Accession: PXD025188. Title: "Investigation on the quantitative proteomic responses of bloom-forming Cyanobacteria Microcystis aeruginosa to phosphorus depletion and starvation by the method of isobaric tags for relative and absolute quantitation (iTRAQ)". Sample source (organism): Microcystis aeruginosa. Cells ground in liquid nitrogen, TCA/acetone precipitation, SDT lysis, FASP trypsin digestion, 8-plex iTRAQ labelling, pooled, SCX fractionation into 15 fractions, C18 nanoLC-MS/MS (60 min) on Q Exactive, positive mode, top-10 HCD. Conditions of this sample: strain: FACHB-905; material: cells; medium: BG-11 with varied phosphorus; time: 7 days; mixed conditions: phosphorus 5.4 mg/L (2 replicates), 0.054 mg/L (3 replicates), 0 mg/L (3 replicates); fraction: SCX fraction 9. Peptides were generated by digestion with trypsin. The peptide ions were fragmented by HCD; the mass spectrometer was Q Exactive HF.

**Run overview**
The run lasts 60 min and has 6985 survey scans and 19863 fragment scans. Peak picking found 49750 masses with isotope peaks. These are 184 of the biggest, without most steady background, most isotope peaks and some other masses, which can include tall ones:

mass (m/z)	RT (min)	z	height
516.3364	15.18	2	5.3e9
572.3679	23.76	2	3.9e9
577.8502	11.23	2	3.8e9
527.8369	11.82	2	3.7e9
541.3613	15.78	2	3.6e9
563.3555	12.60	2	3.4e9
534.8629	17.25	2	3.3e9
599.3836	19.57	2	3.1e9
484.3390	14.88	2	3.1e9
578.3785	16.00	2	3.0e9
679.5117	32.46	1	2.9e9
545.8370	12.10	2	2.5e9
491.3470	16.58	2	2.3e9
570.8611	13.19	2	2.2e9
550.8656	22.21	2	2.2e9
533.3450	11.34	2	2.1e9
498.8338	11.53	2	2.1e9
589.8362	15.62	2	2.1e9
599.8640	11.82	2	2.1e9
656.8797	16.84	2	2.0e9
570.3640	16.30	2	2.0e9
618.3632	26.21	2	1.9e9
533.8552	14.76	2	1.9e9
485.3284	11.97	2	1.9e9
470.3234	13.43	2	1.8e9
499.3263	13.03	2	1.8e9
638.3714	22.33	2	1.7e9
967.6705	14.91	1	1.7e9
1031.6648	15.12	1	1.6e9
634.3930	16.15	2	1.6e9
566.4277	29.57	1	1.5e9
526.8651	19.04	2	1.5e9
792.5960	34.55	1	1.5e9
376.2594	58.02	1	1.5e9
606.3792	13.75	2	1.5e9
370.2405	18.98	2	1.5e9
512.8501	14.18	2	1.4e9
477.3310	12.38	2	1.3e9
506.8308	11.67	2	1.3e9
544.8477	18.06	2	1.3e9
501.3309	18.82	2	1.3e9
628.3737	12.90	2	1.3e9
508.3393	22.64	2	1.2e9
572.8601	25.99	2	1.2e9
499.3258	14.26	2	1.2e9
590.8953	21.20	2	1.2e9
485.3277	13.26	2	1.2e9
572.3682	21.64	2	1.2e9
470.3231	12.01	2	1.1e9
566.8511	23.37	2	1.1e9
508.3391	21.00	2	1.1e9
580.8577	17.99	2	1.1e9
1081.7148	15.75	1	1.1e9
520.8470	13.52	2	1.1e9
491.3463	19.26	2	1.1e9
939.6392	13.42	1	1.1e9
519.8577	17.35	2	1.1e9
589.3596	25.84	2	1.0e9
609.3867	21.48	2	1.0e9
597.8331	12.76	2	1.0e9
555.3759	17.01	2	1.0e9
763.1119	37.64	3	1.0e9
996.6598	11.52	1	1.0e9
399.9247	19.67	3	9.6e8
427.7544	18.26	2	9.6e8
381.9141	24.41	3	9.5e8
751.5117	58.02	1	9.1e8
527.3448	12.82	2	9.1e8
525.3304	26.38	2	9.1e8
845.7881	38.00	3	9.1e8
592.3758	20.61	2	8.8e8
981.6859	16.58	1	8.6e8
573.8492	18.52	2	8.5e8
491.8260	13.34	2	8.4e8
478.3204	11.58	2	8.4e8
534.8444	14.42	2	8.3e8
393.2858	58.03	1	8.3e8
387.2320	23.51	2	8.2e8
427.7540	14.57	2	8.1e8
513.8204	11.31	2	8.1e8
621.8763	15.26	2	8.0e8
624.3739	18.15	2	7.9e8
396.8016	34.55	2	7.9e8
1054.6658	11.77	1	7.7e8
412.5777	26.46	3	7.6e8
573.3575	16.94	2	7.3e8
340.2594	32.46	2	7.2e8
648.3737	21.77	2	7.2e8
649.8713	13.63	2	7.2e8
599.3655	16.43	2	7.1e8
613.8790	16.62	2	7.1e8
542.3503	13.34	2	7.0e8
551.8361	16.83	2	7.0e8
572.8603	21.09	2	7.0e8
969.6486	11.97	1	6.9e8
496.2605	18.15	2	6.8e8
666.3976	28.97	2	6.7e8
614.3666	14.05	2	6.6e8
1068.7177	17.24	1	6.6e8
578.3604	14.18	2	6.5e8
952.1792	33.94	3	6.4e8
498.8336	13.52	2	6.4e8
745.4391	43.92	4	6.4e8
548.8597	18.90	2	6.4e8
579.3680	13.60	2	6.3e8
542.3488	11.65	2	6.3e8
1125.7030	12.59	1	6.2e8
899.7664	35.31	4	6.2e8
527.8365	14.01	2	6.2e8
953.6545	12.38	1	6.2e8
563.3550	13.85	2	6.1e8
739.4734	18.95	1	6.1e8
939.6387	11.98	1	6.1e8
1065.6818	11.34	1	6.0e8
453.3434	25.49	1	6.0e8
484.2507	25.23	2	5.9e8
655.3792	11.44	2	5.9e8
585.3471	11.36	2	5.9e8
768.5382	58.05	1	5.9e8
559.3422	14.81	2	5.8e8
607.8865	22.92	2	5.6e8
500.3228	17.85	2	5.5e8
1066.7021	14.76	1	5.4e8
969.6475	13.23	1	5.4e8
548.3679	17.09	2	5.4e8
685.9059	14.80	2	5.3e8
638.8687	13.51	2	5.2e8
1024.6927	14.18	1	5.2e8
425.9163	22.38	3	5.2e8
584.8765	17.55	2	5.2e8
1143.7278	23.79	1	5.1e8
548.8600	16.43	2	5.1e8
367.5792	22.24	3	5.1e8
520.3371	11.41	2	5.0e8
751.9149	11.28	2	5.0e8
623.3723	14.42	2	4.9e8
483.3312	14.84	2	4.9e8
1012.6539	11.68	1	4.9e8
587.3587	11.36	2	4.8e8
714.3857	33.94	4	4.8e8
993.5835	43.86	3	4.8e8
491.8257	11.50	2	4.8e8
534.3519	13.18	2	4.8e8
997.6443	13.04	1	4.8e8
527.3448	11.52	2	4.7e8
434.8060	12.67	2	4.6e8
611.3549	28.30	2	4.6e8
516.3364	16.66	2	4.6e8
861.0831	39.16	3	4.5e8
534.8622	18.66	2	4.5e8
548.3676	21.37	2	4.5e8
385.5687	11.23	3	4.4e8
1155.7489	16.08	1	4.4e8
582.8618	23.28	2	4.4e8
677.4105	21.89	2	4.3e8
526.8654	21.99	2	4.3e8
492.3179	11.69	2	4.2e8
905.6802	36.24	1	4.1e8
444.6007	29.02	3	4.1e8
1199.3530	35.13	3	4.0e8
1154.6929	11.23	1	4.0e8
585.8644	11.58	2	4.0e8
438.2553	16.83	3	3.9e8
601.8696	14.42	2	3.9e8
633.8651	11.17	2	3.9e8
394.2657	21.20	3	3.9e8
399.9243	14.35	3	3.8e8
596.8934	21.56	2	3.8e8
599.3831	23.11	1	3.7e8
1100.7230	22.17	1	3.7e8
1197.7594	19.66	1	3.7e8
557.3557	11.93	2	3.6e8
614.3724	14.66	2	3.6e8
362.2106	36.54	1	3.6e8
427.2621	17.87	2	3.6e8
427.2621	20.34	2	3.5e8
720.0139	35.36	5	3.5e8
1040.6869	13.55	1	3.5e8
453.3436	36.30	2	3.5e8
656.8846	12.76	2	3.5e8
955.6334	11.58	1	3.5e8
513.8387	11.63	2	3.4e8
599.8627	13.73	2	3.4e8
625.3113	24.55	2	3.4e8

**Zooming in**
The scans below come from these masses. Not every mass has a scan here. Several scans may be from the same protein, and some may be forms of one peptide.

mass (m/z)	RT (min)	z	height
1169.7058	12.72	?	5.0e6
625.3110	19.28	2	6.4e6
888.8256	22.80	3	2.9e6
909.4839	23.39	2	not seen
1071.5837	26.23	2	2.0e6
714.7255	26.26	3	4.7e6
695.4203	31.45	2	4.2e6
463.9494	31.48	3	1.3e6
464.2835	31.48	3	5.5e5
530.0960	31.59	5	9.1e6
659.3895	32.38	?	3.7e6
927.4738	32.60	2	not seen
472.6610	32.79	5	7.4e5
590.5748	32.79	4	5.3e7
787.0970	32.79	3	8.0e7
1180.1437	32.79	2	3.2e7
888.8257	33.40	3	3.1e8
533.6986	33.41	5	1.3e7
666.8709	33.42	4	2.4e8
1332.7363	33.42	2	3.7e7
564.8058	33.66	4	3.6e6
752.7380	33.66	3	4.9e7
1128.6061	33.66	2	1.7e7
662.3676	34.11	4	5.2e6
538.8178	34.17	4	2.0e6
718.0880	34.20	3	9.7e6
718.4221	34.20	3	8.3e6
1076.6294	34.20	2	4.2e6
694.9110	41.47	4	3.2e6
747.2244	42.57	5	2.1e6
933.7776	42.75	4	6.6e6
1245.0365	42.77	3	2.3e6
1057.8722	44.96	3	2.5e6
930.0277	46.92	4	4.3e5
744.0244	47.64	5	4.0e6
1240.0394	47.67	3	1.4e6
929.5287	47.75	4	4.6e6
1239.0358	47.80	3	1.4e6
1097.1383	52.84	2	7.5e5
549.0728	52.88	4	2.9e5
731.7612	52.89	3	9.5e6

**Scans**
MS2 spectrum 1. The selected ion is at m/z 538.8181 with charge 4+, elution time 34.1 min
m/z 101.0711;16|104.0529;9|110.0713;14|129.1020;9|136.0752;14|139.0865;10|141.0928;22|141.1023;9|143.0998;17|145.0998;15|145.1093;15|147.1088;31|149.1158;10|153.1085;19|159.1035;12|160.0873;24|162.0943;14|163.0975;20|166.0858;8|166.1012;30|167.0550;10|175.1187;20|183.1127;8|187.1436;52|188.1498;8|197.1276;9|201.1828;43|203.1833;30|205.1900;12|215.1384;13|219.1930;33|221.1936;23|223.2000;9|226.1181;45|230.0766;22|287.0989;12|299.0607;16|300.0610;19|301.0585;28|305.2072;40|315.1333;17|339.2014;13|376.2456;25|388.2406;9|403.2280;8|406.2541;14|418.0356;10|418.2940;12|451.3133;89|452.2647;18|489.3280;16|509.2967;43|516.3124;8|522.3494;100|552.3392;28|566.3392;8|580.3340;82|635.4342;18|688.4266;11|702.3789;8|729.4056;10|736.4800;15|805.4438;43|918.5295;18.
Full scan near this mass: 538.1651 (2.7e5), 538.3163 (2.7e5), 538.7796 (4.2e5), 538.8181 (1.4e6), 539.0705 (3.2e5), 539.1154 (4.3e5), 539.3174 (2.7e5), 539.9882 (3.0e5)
Sequence: [iTRAQ8plex]-FGAPQIVNDGITIAK[iTRAQ8plex]
Match confidence: confident
Annotation:
- 522.3494: y2
- 451.3133: y1
- 580.3340: b3
- 226.1181: internal GAP
- 805.4438: b5
- 509.2967: b2
- 305.2072: cleaved tag
- 552.3392: a3
- 635.4342: y3
- 918.5295: b6
- 101.0711: Q immonium
- 736.4800: y4
- 339.2014: internal PQI

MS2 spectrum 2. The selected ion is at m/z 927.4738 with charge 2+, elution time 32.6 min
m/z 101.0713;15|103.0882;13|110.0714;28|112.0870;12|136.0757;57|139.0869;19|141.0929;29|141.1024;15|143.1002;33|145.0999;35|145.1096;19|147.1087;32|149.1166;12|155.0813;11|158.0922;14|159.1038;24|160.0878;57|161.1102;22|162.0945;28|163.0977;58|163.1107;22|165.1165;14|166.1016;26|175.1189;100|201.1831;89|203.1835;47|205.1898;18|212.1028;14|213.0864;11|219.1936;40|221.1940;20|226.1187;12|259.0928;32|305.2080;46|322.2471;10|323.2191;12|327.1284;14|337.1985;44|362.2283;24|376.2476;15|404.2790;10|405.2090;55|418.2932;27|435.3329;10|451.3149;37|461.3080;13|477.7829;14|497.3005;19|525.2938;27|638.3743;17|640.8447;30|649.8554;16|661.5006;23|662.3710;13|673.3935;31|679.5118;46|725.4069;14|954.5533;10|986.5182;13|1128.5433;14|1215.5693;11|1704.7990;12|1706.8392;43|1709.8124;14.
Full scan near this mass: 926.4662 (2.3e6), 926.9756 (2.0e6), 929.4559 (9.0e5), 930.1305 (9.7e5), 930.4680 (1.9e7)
Sequence: [iTRAQ8plex]-GYISPYFVTDTER with an M+2 precursor
Match confidence: confident
Annotation:
- 175.1189: y1
- 136.0757: Y immonium
- 405.2090: y3
- 305.2080: cleaved tag
- 525.2938: b2
- 362.2283: b1
- 497.3005: a2
- 638.3743: b3
- 158.0922: y1-NH3
- 725.4069: b4
- 112.0870: R-NH3 immonium

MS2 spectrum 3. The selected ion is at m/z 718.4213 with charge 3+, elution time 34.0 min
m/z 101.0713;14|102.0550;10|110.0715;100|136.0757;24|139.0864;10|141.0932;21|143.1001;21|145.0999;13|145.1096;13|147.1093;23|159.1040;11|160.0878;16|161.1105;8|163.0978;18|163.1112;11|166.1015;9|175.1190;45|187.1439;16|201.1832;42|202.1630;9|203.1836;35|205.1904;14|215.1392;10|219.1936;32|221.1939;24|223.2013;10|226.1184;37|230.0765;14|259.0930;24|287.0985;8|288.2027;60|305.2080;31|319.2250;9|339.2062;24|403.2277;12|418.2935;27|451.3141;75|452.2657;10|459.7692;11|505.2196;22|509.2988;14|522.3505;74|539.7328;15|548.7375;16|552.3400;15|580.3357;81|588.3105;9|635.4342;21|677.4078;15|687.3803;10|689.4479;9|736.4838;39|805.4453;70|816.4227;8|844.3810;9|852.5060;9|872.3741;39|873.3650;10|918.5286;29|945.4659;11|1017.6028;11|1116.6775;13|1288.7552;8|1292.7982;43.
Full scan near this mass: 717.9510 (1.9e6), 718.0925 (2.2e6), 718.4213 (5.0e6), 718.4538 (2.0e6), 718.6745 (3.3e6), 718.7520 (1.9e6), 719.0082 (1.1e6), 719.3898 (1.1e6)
Sequence: [iTRAQ8plex]-FGAPQIVNDGITIAK[iTRAQ8plex] with an M+1 precursor
Match confidence: leaning
Alternatives: [iTRAQ8plex]-FGAPQIVN[Deamidated]DGITIAK[iTRAQ8plex] (doubtful)
Either deamidation, or the instrument picked a heavier isotope.
Annotation, taking the likeliest candidate:
- 580.3357: b3
- 451.3141: y1
- 522.3505: y2
- 805.4453: b5
- 736.4838: y4
- 226.1184: internal GAP
- 305.2080: cleaved tag
- 918.5286: b6
- 635.4342: y3
- 552.3400: a3
- 101.0713: Q immonium
- 509.2988: b2
- 1017.6028: b7
- 287.0985: internal NDG

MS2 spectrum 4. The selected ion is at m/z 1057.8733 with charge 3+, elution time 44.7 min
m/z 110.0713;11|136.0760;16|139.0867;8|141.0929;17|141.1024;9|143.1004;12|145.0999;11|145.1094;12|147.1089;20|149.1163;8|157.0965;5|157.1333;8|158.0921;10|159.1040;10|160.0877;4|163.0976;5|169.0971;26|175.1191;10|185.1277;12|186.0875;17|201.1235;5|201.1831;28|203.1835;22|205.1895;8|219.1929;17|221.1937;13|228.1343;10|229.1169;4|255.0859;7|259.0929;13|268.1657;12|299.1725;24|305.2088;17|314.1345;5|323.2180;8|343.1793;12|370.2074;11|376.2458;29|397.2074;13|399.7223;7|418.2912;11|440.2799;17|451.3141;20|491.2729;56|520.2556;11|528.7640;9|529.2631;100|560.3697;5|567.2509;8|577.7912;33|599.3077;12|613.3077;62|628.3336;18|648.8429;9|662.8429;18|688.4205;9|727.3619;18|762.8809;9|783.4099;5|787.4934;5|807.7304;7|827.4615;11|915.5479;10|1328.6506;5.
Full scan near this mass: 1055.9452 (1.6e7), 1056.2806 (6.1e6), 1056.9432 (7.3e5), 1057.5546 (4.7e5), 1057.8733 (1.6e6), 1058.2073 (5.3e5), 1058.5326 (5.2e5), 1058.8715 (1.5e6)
Sequence: [iTRAQ8plex]-AIAQVGAISAGN[Deamidated]DDEVGQMIASAMDK[iTRAQ8plex]
Match confidence: doubtful
Alternatives: [iTRAQ8plex]-AIAQVGAISAGNDDEVGQMIASAMDK[iTRAQ8plex] with an M+1 precursor (doubtful); [iTRAQ8plex]-AIAQVGAISAGNDDEVGQ[Deamidated]MIASAMDK[iTRAQ8plex] (doubtful)
Either deamidation, or the instrument picked a heavier isotope.
Annotation, taking the likeliest candidate:
- 376.2458: b1
- 451.3141: y1
- 305.2088: cleaved tag
- 915.5479: b7
- 688.4205: b4
- 787.4934: b5
- 560.3697: b3

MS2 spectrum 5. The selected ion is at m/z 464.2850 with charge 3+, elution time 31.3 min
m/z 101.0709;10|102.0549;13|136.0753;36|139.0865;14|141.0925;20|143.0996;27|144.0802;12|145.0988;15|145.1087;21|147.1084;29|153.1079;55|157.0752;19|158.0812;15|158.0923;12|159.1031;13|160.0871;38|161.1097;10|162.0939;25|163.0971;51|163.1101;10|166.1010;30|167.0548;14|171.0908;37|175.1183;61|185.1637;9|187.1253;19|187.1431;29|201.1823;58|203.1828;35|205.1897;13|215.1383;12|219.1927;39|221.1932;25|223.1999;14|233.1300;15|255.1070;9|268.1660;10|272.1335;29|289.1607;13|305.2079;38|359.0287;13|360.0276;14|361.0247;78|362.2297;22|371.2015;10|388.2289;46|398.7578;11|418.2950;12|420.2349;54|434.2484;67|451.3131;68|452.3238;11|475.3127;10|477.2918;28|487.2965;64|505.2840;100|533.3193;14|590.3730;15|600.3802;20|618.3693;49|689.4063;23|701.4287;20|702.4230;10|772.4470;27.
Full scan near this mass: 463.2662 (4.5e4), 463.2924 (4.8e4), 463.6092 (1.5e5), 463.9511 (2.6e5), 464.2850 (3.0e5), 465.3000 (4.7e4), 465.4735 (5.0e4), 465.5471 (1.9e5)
Sequence: [iTRAQ8plex]-EALATLVVNR with an M+1 precursor
Match confidence: confident
Annotation:
- 434.2484: b1
- 487.2965: y4
- 175.1183: y1
- 618.3693: b3
- 388.2289: y3
- 272.1335: y2-NH3
- 477.2918: a2
- 772.4470: b5-H2O
- 689.4063: b4
- 600.3802: y5
- 701.4287: y6
- 590.3730: a3
- 289.1607: y2
- 102.0549: E immonium
- 158.0923: y1-NH3
- 371.2015: y3-NH3

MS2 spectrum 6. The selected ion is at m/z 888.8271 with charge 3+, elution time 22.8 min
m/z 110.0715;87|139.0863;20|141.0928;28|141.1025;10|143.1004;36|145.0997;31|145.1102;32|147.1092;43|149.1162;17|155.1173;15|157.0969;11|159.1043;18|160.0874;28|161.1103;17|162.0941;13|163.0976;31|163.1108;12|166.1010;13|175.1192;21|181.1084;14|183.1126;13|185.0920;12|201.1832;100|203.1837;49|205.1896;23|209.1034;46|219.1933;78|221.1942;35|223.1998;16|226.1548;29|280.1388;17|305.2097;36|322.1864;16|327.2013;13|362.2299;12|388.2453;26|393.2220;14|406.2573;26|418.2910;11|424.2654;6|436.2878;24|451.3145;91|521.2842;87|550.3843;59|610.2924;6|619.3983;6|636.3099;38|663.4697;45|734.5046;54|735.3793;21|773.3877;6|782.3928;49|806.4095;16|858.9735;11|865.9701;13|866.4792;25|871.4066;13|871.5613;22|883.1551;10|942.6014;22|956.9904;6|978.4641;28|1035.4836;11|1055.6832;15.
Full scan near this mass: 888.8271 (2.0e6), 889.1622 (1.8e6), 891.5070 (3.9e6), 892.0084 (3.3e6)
Sequence: [iTRAQ8plex]-TN[Deamidated]DVAGDGTTTATVLAHAIVK[iTRAQ8plex]
Match confidence: confident
Annotation:
- 451.3145: y1
- 110.0715: H immonium
- 521.2842: b2
- 550.3843: y2
- 734.5046: y4
- 663.4697: y3
- 636.3099: b3
- 305.2097: cleaved tag
- 978.4641: b7
- 406.2573: b1
- 436.2878: y5²⁺
- 942.6014: y6
- 871.5613: y5
- 735.3793: b4
- 280.1388: internal AHA
- 806.4095: b5
- 322.1864: internal LAH
- 1055.6832: y7
- 393.2220: internal LAHA
- 1035.4836: b8
- 883.1551: prec-NH3³⁺
- 619.3983: y9-H2O²⁺

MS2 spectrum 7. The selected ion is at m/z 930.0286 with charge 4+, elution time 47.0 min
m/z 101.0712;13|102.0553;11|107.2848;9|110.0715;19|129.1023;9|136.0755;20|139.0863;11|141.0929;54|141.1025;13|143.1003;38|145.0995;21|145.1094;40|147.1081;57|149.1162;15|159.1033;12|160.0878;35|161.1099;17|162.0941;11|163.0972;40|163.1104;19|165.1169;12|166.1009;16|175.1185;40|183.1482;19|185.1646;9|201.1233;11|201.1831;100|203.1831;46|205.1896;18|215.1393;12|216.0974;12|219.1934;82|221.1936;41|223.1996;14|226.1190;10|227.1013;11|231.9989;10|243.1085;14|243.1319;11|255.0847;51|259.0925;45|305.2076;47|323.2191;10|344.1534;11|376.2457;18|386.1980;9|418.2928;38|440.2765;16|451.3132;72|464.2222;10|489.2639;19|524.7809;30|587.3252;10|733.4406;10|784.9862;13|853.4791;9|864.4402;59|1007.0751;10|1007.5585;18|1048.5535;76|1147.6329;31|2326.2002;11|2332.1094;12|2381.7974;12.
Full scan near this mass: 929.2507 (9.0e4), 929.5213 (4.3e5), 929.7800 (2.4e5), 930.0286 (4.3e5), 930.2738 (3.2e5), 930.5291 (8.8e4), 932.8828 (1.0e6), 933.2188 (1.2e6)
Sequence: [iTRAQ8plex]-AMLEDIAVLTGGQVISEDAGLK[iTRAQ8plex]LETTK[iTRAQ8plex] with an M+2 precursor
Match confidence: fairly confident
Annotation:
- 1048.5535: b7
- 451.3132: y1
- 864.4402: b5
- 305.2076: cleaved tag
- 376.2457: b1
- 101.0712: Q immonium
- 784.9862: y9²⁺
- 102.0553: E immonium
- 1007.0751: y13²⁺

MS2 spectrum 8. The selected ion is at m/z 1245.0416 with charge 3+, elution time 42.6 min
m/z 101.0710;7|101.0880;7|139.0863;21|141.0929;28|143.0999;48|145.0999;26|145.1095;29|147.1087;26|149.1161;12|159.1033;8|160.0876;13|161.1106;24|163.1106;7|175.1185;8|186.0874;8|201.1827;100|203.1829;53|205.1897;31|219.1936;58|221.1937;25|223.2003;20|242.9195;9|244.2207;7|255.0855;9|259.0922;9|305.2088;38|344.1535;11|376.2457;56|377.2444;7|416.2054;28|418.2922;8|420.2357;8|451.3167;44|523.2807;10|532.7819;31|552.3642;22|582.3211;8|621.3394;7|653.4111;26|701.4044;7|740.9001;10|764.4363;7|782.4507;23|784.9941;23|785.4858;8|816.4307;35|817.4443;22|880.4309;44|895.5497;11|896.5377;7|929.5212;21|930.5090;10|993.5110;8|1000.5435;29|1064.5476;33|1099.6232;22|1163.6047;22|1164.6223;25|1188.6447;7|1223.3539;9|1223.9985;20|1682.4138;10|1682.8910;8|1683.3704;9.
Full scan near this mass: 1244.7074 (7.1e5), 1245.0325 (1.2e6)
Sequence: [iTRAQ8plex]-AM[Oxidation]LEDIAVLTGGQVISEDAGLK[iTRAQ8plex]LETTK[iTRAQ8plex] with an M+2 precursor
Match confidence: fairly confident
Annotation:
- 376.2457: b1
- 880.4309: b5
- 451.3167: y1
- 305.2088: cleaved tag
- 816.4307: b5-CH4SO
- 1064.5476: b7
- 653.4111: y3
- 782.4507: y4
- 784.9941: y9²⁺
- 1163.6047: b8
- 552.3642: y2
- 1099.6232: b8-CH4SO
- 929.5212: b6-CH4SO
- 344.1535: internal TGGQ
- 895.5497: y5
- 523.2807: b2
- 993.5110: b6
- 701.4044: b4-CH4SO
- 101.0710: Q immonium
- 764.4363: y4-H2O

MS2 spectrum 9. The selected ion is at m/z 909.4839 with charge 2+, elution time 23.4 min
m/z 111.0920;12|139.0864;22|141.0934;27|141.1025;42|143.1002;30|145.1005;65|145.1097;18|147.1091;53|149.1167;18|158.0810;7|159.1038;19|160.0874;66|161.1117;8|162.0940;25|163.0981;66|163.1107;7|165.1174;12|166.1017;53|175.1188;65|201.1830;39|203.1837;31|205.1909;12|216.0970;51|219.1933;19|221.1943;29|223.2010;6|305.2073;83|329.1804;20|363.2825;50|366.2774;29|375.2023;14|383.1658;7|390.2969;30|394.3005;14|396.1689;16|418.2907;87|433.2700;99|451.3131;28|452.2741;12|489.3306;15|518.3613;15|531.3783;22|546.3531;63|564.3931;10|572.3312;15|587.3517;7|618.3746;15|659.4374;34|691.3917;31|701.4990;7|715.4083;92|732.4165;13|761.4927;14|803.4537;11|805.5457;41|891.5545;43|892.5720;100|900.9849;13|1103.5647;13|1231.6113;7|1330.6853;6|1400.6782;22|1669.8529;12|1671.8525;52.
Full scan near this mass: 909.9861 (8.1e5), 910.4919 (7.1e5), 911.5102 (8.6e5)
Sequence: [iTRAQ8plex]-IAENAGQN[Deamidated]GAVIAER
Match confidence: confident
Annotation:
- 715.4083: y7
- 418.2907: b1
- 175.1188: y1
- 390.2969: a1
- 1400.6782: y14
- 489.3306: b2
- 618.3746: b3
- 375.2023: y3
- 900.9849: prec-NH3²⁺
- 732.4165: b4
- 1103.5647: b8
- 803.4537: b5
- 1231.6113: b10
- 587.3517: y5
- 1330.6853: b11

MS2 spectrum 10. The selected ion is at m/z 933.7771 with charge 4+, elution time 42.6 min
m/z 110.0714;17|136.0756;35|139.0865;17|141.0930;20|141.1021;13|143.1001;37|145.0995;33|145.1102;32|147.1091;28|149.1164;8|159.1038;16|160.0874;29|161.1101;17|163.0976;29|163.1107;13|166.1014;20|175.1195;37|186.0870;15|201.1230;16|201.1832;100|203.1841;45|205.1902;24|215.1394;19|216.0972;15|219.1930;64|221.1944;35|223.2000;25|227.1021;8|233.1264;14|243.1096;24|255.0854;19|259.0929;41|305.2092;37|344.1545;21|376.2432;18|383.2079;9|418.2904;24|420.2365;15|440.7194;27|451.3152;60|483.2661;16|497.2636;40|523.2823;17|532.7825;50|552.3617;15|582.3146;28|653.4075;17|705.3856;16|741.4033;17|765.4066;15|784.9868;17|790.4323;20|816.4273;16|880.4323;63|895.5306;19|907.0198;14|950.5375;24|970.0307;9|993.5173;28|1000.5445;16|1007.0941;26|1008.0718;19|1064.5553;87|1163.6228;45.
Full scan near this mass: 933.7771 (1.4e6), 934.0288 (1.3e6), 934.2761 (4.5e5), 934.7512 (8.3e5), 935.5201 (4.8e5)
Sequence: [iTRAQ8plex]-AM[Oxidation]LEDIAVLTGGQVISEDAGLK[iTRAQ8plex]LETTK[iTRAQ8plex] with an M+1 precursor
Match confidence: fairly confident
Annotation:
- 1064.5553: b7
- 880.4323: b5
- 451.3152: y1
- 1163.6228: b8
- 305.2092: cleaved tag
- 993.5173: b6
- 950.5375: y12²⁺
- 344.1545: internal TGGQ
- 895.5306: y5
- 376.2432: b1
- 653.4075: y3
- 523.2823: b2
- 784.9868: y9²⁺
- 552.3617: y2
- 216.0972: internal TGG
- 765.4066: b4
- 907.0198: y11²⁺

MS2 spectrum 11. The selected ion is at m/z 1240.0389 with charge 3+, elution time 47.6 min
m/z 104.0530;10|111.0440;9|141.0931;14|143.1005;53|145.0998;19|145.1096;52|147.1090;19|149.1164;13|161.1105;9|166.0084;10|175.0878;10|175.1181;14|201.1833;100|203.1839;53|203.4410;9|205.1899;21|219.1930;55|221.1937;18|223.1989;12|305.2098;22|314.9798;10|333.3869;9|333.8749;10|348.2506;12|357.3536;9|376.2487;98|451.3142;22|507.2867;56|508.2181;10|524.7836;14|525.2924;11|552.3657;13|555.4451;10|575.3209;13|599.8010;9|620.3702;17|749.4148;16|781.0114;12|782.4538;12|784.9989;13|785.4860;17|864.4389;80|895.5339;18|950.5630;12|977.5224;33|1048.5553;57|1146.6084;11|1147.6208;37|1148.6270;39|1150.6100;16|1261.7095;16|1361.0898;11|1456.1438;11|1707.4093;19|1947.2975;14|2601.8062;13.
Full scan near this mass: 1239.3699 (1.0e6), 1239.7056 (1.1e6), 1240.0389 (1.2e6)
Sequence: [iTRAQ8plex]-AMLEDIAVLTGGQVISEDAGLK[iTRAQ8plex]LETTK[iTRAQ8plex] with an M+3 precursor
Match confidence: fairly confident
Annotation:
- 376.2487: b1
- 864.4389: b5
- 1048.5553: b7
- 507.2867: b2
- 1148.6270: b8 isotope
- 1147.6208: b8
- 977.5224: b6
- 305.2098: cleaved tag
- 451.3142: y1
- 895.5339: y5
- 620.3702: b3
- 749.4148: b4
- 552.3657: y2
- 784.9989: y9²⁺
- 348.2506: a1
- 782.4538: y4
- 104.0530: M immonium

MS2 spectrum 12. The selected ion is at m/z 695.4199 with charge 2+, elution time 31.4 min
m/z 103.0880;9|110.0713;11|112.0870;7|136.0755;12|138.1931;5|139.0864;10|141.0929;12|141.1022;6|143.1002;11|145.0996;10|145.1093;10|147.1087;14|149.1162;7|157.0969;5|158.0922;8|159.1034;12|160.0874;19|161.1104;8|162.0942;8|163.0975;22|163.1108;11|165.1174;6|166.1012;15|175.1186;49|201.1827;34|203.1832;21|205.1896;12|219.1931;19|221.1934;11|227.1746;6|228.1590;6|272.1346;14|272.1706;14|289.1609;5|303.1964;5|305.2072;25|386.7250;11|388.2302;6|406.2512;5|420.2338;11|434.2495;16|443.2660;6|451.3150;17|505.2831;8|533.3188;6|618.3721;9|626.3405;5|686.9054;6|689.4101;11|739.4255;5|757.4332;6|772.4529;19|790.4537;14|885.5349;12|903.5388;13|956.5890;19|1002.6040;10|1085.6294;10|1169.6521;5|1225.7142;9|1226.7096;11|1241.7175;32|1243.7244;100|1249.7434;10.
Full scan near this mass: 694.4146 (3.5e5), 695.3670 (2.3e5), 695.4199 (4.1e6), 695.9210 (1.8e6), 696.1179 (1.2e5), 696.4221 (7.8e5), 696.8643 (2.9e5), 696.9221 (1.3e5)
Sequence: [iTRAQ8plex]-EALATLVVNR
Match confidence: confident
Annotation:
- 175.1186: y1
- 956.5890: y9
- 772.4529: y7
- 434.2495: b1
- 272.1346: y2-NH3
- 790.4537: b5
- 903.5388: b6
- 885.5349: y8
- 689.4101: b4
- 1002.6040: b7
- 618.3721: b3
- 158.0922: y1-NH3
- 505.2831: b2
- 112.0870: R-NH3 immonium
- 686.9054: prec-NH3²⁺
- 388.2302: y3
- 289.1609: y2
- 406.2512: a1

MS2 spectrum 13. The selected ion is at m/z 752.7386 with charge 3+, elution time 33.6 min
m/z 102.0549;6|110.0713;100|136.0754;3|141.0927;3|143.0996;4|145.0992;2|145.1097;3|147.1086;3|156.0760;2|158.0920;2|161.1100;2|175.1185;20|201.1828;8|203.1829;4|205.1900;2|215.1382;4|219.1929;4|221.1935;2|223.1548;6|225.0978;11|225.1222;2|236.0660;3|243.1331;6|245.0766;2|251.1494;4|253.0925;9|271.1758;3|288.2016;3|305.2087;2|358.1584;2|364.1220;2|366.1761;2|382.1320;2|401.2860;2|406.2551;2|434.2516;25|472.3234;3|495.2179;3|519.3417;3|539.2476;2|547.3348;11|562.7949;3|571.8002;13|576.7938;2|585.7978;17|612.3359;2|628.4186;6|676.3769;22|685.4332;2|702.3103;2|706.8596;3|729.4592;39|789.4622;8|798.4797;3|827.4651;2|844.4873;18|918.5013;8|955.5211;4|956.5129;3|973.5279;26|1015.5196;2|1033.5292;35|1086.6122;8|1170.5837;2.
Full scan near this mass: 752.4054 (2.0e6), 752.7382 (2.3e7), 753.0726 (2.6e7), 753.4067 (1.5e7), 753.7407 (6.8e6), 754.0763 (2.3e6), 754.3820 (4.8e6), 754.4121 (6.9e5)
Sequence: [iTRAQ8plex]-EIELEDHIEN[Deamidated]TGVALIR
Match confidence: confident
Annotation:
- 110.0713: H immonium
- 729.4592: y7
- 1033.5292: b6
- 973.5279: y9
- 434.2516: b1
- 676.3769: b3
- 175.1185: y1
- 844.4873: y8
- 585.7978: b7²⁺
- 547.3348: b2
- 225.0978: internal DH-CO
- 253.0925: internal DH
- 1086.6122: y10
- 918.5013: b5
- 789.4622: b4
- 223.1548: internal HI-CO
- 628.4186: y6
- 243.1331: internal IE
- 102.0549: E immonium
- 215.1382: internal IE-CO
- 251.1494: internal HI
- 955.5211: y9-H2O
- 495.2179: internal LEDH
- 472.3234: y4
- 956.5129: y9-NH3
- 271.1758: y2-NH3
- 706.8596: b9²⁺
- 519.3417: a2
- 288.2016: y2
- 827.4651: y8-NH3
- 366.1761: internal DHI
- 158.0920: y1-NH3
- 576.7938: b7-H2O²⁺
- 305.2087: cleaved tag
- 358.1584: internal LED
- 382.1320: internal EDH
- 406.2551: a1
- 612.3359: y11²⁺
- 225.1222: internal IE-H2O
- 401.2860: y3
- 1015.5196: b6-H2O
- 245.0766: internal ED
- 364.1220: internal EDH-H2O
- 1170.5837: b7

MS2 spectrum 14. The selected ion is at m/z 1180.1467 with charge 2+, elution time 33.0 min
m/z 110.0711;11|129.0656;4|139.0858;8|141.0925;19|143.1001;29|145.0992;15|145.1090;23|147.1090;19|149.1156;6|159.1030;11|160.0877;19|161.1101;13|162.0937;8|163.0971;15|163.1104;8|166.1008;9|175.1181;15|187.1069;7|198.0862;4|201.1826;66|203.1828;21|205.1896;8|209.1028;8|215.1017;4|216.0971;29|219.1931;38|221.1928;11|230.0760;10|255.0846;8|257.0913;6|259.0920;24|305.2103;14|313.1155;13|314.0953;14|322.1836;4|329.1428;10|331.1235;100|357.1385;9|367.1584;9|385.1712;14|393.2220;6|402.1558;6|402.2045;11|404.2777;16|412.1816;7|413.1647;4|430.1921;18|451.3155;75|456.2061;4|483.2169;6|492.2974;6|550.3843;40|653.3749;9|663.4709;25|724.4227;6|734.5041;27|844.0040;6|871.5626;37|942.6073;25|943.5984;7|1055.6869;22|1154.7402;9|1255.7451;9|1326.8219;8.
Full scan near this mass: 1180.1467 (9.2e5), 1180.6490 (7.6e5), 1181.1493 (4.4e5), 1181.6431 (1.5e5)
Against scan 6, this peptide measures about 305.18 Da lighter. Shared peaks include scan 6's y1, y2, y3, y4, y5, y6 and y7. Shifted by that mass: scan 6's b2 to 216.0971, b3 to 331.1235, b4 to 430.1921.
Sequence: TNDVAGDGTTTATVLAHAIVK[iTRAQ8plex]
Match confidence: confident
Annotation:
- 331.1235: b3
- 451.3155: y1
- 550.3843: y2
- 871.5626: y5
- 216.0971: b2
- 734.5041: y4
- 942.6073: y6
- 663.4709: y3
- 1055.6869: y7
- 430.1921: b4
- 305.2103: cleaved tag
- 314.0953: b3-NH3
- 313.1155: b3-H2O
- 110.0711: H immonium
- 329.1428: internal NDV
- 230.0760: internal ND
- 209.1028: internal AH
- 187.1069: internal DV-CO
- 412.1816: b4-H2O
- 393.2220: internal LAHA
- 844.0040: y14²⁺
- 483.2169: b5-H2O
- 129.0656: internal AG
- 413.1647: b4-NH3
- 198.0862: b2-H2O
- 322.1836: internal LAH
- 215.1017: internal DV

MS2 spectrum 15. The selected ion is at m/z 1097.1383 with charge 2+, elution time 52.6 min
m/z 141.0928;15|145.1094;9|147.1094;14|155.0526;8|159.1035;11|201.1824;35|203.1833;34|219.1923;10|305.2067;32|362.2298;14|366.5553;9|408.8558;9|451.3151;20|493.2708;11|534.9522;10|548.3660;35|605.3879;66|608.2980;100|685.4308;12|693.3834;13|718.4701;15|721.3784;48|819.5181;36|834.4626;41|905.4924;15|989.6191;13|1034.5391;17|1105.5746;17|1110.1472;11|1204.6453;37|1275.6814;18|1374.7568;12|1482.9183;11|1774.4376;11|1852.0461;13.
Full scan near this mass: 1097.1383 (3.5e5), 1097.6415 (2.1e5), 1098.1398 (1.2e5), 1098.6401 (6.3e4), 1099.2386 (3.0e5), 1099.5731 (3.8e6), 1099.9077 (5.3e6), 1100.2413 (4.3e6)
Sequence: [iTRAQ8plex]-GMDLLAEAVAVTLGPK[iTRAQ8plex]
Match confidence: confident
Annotation:
- 608.2980: b3
- 605.3879: y3
- 721.3784: b4
- 834.4626: b5
- 1204.6453: b9
- 819.5181: y5
- 548.3660: y2
- 451.3151: y1
- 1275.6814: b10
- 1105.5746: b8
- 1034.5391: b7
- 718.4701: y4
- 905.4924: b6
- 362.2298: b1
- 693.3834: a4
- 989.6191: y7
- 1374.7568: b11
- 493.2708: b2

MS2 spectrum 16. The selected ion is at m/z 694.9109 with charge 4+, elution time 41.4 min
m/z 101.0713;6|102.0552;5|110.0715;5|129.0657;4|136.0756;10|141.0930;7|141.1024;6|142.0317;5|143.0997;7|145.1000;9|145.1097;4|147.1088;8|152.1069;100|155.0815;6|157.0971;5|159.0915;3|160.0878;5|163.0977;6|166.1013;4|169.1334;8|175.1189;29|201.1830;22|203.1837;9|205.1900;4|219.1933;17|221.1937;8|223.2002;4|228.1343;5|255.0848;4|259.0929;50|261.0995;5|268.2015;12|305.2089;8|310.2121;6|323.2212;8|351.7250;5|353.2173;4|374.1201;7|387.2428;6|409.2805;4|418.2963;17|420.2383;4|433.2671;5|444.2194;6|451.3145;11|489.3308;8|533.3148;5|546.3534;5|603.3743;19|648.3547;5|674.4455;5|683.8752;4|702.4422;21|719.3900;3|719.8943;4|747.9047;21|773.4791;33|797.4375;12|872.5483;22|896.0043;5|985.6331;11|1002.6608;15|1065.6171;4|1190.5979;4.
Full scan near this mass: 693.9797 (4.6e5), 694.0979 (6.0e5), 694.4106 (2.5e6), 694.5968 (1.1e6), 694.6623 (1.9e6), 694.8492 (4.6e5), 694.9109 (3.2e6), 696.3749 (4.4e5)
Sequence: [iTRAQ8plex]-LAGGVAVIK[iTRAQ8plex]VGAATETEM[Oxidation]K[iTRAQ8plex] with an M+3 precursor
Match confidence: confident
Annotation:
- 773.4791: b6
- 872.5483: b7
- 702.4422: b5
- 603.3743: b4
- 418.2963: b1
- 451.3145: y1
- 985.6331: b8
- 305.2089: cleaved tag
- 489.3308: b2
- 674.4455: a5
- 546.3534: b3
- 228.1343: internal GVA
- 102.0552: E immonium

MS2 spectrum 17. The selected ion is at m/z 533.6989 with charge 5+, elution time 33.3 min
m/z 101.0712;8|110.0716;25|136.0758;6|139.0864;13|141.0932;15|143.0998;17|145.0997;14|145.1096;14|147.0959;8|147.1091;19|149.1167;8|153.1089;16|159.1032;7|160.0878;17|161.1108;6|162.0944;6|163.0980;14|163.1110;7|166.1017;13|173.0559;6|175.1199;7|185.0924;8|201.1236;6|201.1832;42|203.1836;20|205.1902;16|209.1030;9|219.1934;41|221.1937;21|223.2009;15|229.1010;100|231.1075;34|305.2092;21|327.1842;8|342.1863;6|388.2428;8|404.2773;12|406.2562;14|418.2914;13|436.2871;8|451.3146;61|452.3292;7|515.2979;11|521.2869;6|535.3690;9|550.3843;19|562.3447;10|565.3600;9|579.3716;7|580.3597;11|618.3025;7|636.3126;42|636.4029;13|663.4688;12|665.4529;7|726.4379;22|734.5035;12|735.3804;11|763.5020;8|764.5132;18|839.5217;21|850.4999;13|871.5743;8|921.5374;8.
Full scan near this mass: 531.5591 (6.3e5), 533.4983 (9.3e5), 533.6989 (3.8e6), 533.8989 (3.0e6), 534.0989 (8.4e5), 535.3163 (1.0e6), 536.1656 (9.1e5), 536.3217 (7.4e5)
The same neutral mass as scan 6, in a different charge state, but 11 min later. Shared peaks include that scan's b3, b4, y1, y2, y3, y4, y5 and y5²⁺.
Sequence: [iTRAQ8plex]-TN[Deamidated]DVAGDGTTTATVLAHAIVK[iTRAQ8plex]
Match confidence: fairly confident
Annotation:
- 451.3146: y1
- 636.3126: b3
- 110.0716: H immonium
- 305.2092: cleaved tag
- 550.3843: y2
- 406.2562: b1
- 734.5035: y4
- 663.4688: y3
- 735.3804: b4
- 871.5743: y5
- 436.2871: y5²⁺
- 618.3025: b3-H2O
- 521.2869: b2

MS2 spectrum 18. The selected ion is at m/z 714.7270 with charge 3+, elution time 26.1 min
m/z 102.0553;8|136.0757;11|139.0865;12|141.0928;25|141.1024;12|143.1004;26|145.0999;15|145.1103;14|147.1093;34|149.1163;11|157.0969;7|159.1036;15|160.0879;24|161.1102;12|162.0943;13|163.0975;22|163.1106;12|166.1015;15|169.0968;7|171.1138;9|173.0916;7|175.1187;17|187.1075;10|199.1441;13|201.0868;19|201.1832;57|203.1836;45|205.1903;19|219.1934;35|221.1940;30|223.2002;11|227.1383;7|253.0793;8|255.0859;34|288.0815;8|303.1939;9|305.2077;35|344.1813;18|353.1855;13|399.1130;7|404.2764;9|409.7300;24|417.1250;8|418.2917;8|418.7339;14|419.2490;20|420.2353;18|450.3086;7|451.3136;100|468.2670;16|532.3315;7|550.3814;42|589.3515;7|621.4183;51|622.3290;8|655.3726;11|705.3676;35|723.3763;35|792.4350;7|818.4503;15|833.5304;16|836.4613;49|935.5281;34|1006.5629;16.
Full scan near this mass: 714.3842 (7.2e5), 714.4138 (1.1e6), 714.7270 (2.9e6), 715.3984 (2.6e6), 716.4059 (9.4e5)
Sequence: [iTRAQ8plex]-DTTTIVAEGN[Deamidated]DVAVK[iTRAQ8plex]
Match confidence: fairly confident
Annotation:
- 451.3136: y1
- 621.4183: y3
- 836.4613: b5
- 550.3814: y2
- 305.2077: cleaved tag
- 723.3763: b4
- 705.3676: b4-H2O
- 935.5281: b6
- 420.2353: b1
- 1006.5629: b7
- 818.4503: b5-H2O
- 102.0553: E immonium
- 622.3290: b3
- 288.0815: internal GN[Deamidated]D

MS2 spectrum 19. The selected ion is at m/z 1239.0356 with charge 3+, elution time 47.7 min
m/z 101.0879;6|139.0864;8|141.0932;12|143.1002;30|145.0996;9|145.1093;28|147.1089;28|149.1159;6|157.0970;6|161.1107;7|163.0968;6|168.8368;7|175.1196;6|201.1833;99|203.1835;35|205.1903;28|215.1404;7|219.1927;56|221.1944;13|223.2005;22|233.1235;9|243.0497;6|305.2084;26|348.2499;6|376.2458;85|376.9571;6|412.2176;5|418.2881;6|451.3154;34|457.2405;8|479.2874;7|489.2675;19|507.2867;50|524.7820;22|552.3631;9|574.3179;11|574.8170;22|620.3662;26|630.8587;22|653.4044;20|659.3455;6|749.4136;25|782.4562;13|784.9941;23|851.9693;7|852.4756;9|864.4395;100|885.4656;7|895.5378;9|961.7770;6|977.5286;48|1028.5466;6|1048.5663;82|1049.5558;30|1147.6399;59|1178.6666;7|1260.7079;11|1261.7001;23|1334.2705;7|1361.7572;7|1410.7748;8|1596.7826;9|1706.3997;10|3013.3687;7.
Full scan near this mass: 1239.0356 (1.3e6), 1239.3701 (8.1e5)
Sequence: [iTRAQ8plex]-AMLEDIAVLTGGQVISEDAGLK[iTRAQ8plex]LETTK[iTRAQ8plex]
Match confidence: confident
Annotation:
- 864.4395: b5
- 376.2458: b1
- 1048.5663: b7
- 1147.6399: b8
- 507.2867: b2
- 977.5286: b6
- 451.3154: y1
- 620.3662: b3
- 305.2084: cleaved tag
- 749.4136: b4
- 784.9941: y9²⁺
- 653.4044: y3
- 782.4562: y4
- 1260.7079: b9
- 552.3631: y2
- 895.5378: y5
- 1410.7748: b22²⁺
- 1361.7572: b10
- 479.2874: a2
- 1334.2705: y20²⁺
- 348.2499: a1

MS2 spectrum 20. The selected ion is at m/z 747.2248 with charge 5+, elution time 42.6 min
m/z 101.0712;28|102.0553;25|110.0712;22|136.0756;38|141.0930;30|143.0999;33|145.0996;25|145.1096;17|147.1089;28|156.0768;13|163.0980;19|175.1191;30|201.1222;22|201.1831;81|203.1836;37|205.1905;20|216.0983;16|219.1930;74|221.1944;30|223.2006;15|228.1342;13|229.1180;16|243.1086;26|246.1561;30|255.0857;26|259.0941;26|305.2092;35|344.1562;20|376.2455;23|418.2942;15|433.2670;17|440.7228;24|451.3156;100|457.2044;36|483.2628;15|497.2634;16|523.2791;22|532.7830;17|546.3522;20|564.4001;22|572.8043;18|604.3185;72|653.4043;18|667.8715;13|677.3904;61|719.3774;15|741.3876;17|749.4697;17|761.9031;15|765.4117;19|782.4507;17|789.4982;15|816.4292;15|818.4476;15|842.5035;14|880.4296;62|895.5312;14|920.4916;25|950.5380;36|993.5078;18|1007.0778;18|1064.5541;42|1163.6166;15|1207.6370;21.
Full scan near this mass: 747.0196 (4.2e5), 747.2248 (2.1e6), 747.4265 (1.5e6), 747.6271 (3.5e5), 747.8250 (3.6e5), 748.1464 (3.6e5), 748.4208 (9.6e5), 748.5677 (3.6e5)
Sequence: [iTRAQ8plex]-AM[Oxidation]LEDIAVLTGGQVISEDAGLK[iTRAQ8plex]LETTK[iTRAQ8plex] with an M+1 precursor
Match confidence: confident
Annotation:
- 451.3156: y1
- 880.4296: b5
- 1064.5541: b7
- 950.5380: y12²⁺
- 305.2092: cleaved tag
- 101.0712: Q immonium
- 243.1086: internal GGQ
- 102.0553: E immonium
- 376.2455: b1
- 523.2791: b2
- 765.4117: b4
- 653.4043: y3
- 1007.0778: y13²⁺
- 993.5078: b6
- 782.4507: y4
- 749.4697: y8²⁺
- 1163.6166: b8
- 816.4292: b5-CH4SO
- 895.5312: y5
- 842.5035: y10²⁺

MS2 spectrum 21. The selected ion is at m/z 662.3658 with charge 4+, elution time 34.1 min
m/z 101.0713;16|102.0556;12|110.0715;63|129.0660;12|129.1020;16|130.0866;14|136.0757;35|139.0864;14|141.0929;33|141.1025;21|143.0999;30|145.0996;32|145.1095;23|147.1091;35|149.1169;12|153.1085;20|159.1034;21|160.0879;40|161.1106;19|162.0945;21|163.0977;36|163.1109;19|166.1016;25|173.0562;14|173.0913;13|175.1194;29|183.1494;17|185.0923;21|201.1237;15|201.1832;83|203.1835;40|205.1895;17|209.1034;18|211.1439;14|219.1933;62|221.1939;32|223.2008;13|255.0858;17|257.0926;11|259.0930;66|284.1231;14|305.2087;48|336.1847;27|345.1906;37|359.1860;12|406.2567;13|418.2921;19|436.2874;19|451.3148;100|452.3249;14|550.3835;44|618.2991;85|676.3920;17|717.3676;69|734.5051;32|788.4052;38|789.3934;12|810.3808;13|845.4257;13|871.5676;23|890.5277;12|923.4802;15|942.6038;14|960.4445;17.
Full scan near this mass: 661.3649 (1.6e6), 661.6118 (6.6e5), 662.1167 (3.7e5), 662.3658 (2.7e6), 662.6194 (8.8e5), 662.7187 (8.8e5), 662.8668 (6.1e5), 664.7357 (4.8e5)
Against scan 14, the neutral mass is about 287.16 Da heavier. Shared peaks include that scan's y1, y2, y4, y5 and y6.
Sequence: [iTRAQ8plex]-TN[Ammonia-loss]DVAGDGTTTATVLAHAIVK[iTRAQ8plex]
Match confidence: leaning
Annotation:
- 451.3148: y1
- 618.2991: b3
- 717.3676: b4
- 110.0715: H immonium
- 305.2087: cleaved tag
- 550.3835: y2
- 788.4052: b5
- 734.5051: y4
- 871.5676: y5
- 436.2874: y5²⁺
- 960.4445: b7
- 942.6038: y6
- 406.2567: b1
- 845.4257: b6

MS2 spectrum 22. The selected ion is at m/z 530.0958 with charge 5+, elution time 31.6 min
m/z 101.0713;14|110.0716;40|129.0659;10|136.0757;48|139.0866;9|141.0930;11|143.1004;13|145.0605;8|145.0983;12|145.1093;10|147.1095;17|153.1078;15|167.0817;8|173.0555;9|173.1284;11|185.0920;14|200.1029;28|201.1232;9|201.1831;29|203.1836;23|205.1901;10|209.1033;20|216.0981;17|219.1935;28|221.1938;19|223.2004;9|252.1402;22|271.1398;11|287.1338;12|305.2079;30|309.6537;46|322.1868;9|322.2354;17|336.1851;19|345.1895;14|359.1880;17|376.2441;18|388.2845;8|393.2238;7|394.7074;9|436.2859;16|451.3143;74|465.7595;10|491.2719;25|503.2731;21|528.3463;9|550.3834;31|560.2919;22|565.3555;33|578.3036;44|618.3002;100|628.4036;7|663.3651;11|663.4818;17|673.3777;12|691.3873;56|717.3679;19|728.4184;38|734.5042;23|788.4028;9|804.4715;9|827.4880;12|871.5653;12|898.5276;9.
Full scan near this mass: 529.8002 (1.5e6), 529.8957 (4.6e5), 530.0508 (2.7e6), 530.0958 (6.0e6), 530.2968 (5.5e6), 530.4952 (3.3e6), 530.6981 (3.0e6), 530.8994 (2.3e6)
Compared with scan 14, the neutral mass is about 287.16 Da heavier. The peaks in common include scan 14's y1, y2, y4 and y5. Shifted by that mass: that scan's b2 to 503.2731, b3 to 618.3002, b4 to 717.3679.
Sequence: [iTRAQ8plex]-TN[Ammonia-loss]DVAGDGTTTATVLAHAIVK[iTRAQ8plex]
Match confidence: leaning
Annotation:
- 618.3002: b3
- 451.3143: y1
- 110.0716: H immonium
- 550.3834: y2
- 734.5042: y4
- 503.2731: b2
- 717.3679: b4
- 436.2859: y5²⁺
- 871.5653: y5
- 322.1868: internal LAH
- 788.4028: b5
- 528.3463: y7²⁺
- 393.2238: internal LAHA
- 628.4036: y9²⁺

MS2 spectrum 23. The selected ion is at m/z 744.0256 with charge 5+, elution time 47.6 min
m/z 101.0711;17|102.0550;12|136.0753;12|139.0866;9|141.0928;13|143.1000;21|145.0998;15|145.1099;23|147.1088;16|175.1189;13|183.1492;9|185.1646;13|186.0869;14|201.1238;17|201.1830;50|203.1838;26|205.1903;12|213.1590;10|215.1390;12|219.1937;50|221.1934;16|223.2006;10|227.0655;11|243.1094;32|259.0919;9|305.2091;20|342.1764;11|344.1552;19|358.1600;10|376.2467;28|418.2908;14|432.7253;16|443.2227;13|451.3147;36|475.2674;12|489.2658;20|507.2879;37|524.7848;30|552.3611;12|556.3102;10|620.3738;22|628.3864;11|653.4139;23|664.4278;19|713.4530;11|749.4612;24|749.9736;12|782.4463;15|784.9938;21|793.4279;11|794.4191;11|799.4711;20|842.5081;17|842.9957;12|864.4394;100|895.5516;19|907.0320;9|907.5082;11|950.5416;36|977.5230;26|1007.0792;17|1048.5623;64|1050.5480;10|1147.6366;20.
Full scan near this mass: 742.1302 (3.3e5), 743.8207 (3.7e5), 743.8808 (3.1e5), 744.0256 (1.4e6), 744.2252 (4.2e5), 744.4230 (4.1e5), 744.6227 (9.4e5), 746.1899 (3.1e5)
Sequence: [iTRAQ8plex]-AMLEDIAVLTGGQVISEDAGLK[iTRAQ8plex]LETTK[iTRAQ8plex] with an M+1 precursor
Match confidence: fairly confident
Annotation:
- 864.4394: b5
- 1048.5623: b7
- 507.2879: b2
- 451.3147: y1
- 950.5416: y12²⁺
- 243.1094: internal GGQ
- 376.2467: b1
- 977.5230: b6
- 653.4139: y3
- 620.3738: b3
- 784.9938: y9²⁺
- 305.2091: cleaved tag
- 1147.6366: b8
- 344.1552: internal TGGQ
- 895.5516: y5
- 664.4278: y6²⁺
- 201.1238: internal IS
- 101.0711: Q immonium
- 1007.0792: y13²⁺
- 842.5081: y10²⁺
- 782.4463: y4
- 186.0869: internal GQ
- 185.1646: internal VL-CO
- 102.0550: E immonium
- 215.1390: internal LT
- 552.3611: y2
- 342.1764: internal GGQV
- 358.1600: internal LED
- 213.1590: internal VL
- 907.0320: y11²⁺

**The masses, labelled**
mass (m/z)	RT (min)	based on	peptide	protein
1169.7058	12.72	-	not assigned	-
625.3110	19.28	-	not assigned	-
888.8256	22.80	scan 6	[iTRAQ8plex]-TN[Deamidated]DVAGDGTTTATVLAHAIVK[iTRAQ8plex]	groEL1
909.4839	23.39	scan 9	[iTRAQ8plex]-IAENAGQN[Deamidated]GAVIAER	groEL1
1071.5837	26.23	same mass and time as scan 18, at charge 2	[iTRAQ8plex]-DTTTIVAEGN[Deamidated]DVAVK[iTRAQ8plex]	groEL1
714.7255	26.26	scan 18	[iTRAQ8plex]-DTTTIVAEGN[Deamidated]DVAVK[iTRAQ8plex]	groEL1
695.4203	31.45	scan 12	[iTRAQ8plex]-EALATLVVNR	groEL1
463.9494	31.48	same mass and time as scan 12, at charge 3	[iTRAQ8plex]-EALATLVVNR	groEL1
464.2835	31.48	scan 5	[iTRAQ8plex]-EALATLVVNR with an M+1 precursor	groEL1
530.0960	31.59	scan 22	[iTRAQ8plex]-TN[Ammonia-loss]DVAGDGTTTATVLAHAIVK[iTRAQ8plex] (uncertain)	groEL1, if the peptide is right
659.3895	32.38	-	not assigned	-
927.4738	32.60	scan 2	[iTRAQ8plex]-GYISPYFVTDTER with an M+2 precursor	groEL1
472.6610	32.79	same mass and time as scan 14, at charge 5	TNDVAGDGTTTATVLAHAIVK[iTRAQ8plex]	groEL1
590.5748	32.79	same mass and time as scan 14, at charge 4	TNDVAGDGTTTATVLAHAIVK[iTRAQ8plex]	groEL1
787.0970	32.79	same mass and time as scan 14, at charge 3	TNDVAGDGTTTATVLAHAIVK[iTRAQ8plex]	groEL1
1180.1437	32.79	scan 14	TNDVAGDGTTTATVLAHAIVK[iTRAQ8plex]	groEL1
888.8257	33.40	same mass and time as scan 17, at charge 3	[iTRAQ8plex]-TN[Deamidated]DVAGDGTTTATVLAHAIVK[iTRAQ8plex]	groEL1
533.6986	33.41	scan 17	[iTRAQ8plex]-TN[Deamidated]DVAGDGTTTATVLAHAIVK[iTRAQ8plex]	groEL1
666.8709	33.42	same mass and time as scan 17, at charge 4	[iTRAQ8plex]-TN[Deamidated]DVAGDGTTTATVLAHAIVK[iTRAQ8plex]	groEL1
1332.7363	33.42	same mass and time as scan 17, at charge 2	[iTRAQ8plex]-TN[Deamidated]DVAGDGTTTATVLAHAIVK[iTRAQ8plex]	groEL1
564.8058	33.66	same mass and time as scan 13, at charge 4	[iTRAQ8plex]-EIELEDHIEN[Deamidated]TGVALIR	groEL1
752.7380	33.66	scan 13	[iTRAQ8plex]-EIELEDHIEN[Deamidated]TGVALIR	groEL1
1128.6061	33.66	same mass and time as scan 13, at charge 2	[iTRAQ8plex]-EIELEDHIEN[Deamidated]TGVALIR	groEL1
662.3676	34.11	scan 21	[iTRAQ8plex]-TN[Ammonia-loss]DVAGDGTTTATVLAHAIVK[iTRAQ8plex] (uncertain)	groEL1, if the peptide is right
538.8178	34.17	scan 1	[iTRAQ8plex]-FGAPQIVNDGITIAK[iTRAQ8plex]	groEL1
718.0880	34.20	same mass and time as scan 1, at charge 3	[iTRAQ8plex]-FGAPQIVNDGITIAK[iTRAQ8plex]	groEL1
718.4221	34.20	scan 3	[iTRAQ8plex]-FGAPQIVNDGITIAK[iTRAQ8plex] with an M+1 precursor (uncertain)	groEL1
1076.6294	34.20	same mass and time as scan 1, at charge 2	[iTRAQ8plex]-FGAPQIVNDGITIAK[iTRAQ8plex]	groEL1
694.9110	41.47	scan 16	[iTRAQ8plex]-LAGGVAVIK[iTRAQ8plex]VGAATETEM[Oxidation]K[iTRAQ8plex] with an M+3 precursor	groEL1
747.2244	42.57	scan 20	[iTRAQ8plex]-AM[Oxidation]LEDIAVLTGGQVISEDAGLK[iTRAQ8plex]LETTK[iTRAQ8plex] with an M+1 precursor	groEL1
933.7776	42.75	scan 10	[iTRAQ8plex]-AM[Oxidation]LEDIAVLTGGQVISEDAGLK[iTRAQ8plex]LETTK[iTRAQ8plex] with an M+1 precursor	groEL1
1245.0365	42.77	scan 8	[iTRAQ8plex]-AM[Oxidation]LEDIAVLTGGQVISEDAGLK[iTRAQ8plex]LETTK[iTRAQ8plex] with an M+2 precursor	groEL1
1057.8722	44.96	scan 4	[iTRAQ8plex]-AIAQVGAISAGN[Deamidated]DDEVGQMIASAMDK[iTRAQ8plex] (only a guess)	groEL1, if the peptide is right
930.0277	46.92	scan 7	[iTRAQ8plex]-AMLEDIAVLTGGQVISEDAGLK[iTRAQ8plex]LETTK[iTRAQ8plex] with an M+2 precursor	groEL1
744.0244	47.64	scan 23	[iTRAQ8plex]-AMLEDIAVLTGGQVISEDAGLK[iTRAQ8plex]LETTK[iTRAQ8plex] with an M+1 precursor	groEL1
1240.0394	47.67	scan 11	[iTRAQ8plex]-AMLEDIAVLTGGQVISEDAGLK[iTRAQ8plex]LETTK[iTRAQ8plex] with an M+3 precursor	groEL1
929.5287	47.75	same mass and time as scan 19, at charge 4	[iTRAQ8plex]-AMLEDIAVLTGGQVISEDAGLK[iTRAQ8plex]LETTK[iTRAQ8plex]	groEL1
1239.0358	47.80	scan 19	[iTRAQ8plex]-AMLEDIAVLTGGQVISEDAGLK[iTRAQ8plex]LETTK[iTRAQ8plex]	groEL1
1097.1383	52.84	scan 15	[iTRAQ8plex]-GMDLLAEAVAVTLGPK[iTRAQ8plex]	groEL1
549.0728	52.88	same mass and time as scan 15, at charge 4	[iTRAQ8plex]-GMDLLAEAVAVTLGPK[iTRAQ8plex]	groEL1
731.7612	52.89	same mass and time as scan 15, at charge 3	[iTRAQ8plex]-GMDLLAEAVAVTLGPK[iTRAQ8plex]	groEL1

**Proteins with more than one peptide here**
- Scans 1, 2, 3, 5, 6, 7, 8, 9, 10, 11, 12, 13, 14, 15, 16, 17, 18, 19, 20 and 23: 10 peptides of Chaperonin GroEL (groEL1, B0JUI2). These scans cover residues 18-33, 43-74, 80-100, 197-209, 256-265, 286-312, 327-341, 370-388 and 454-468 of its 541 residues. Scans 4, 21 and 22 may belong here too.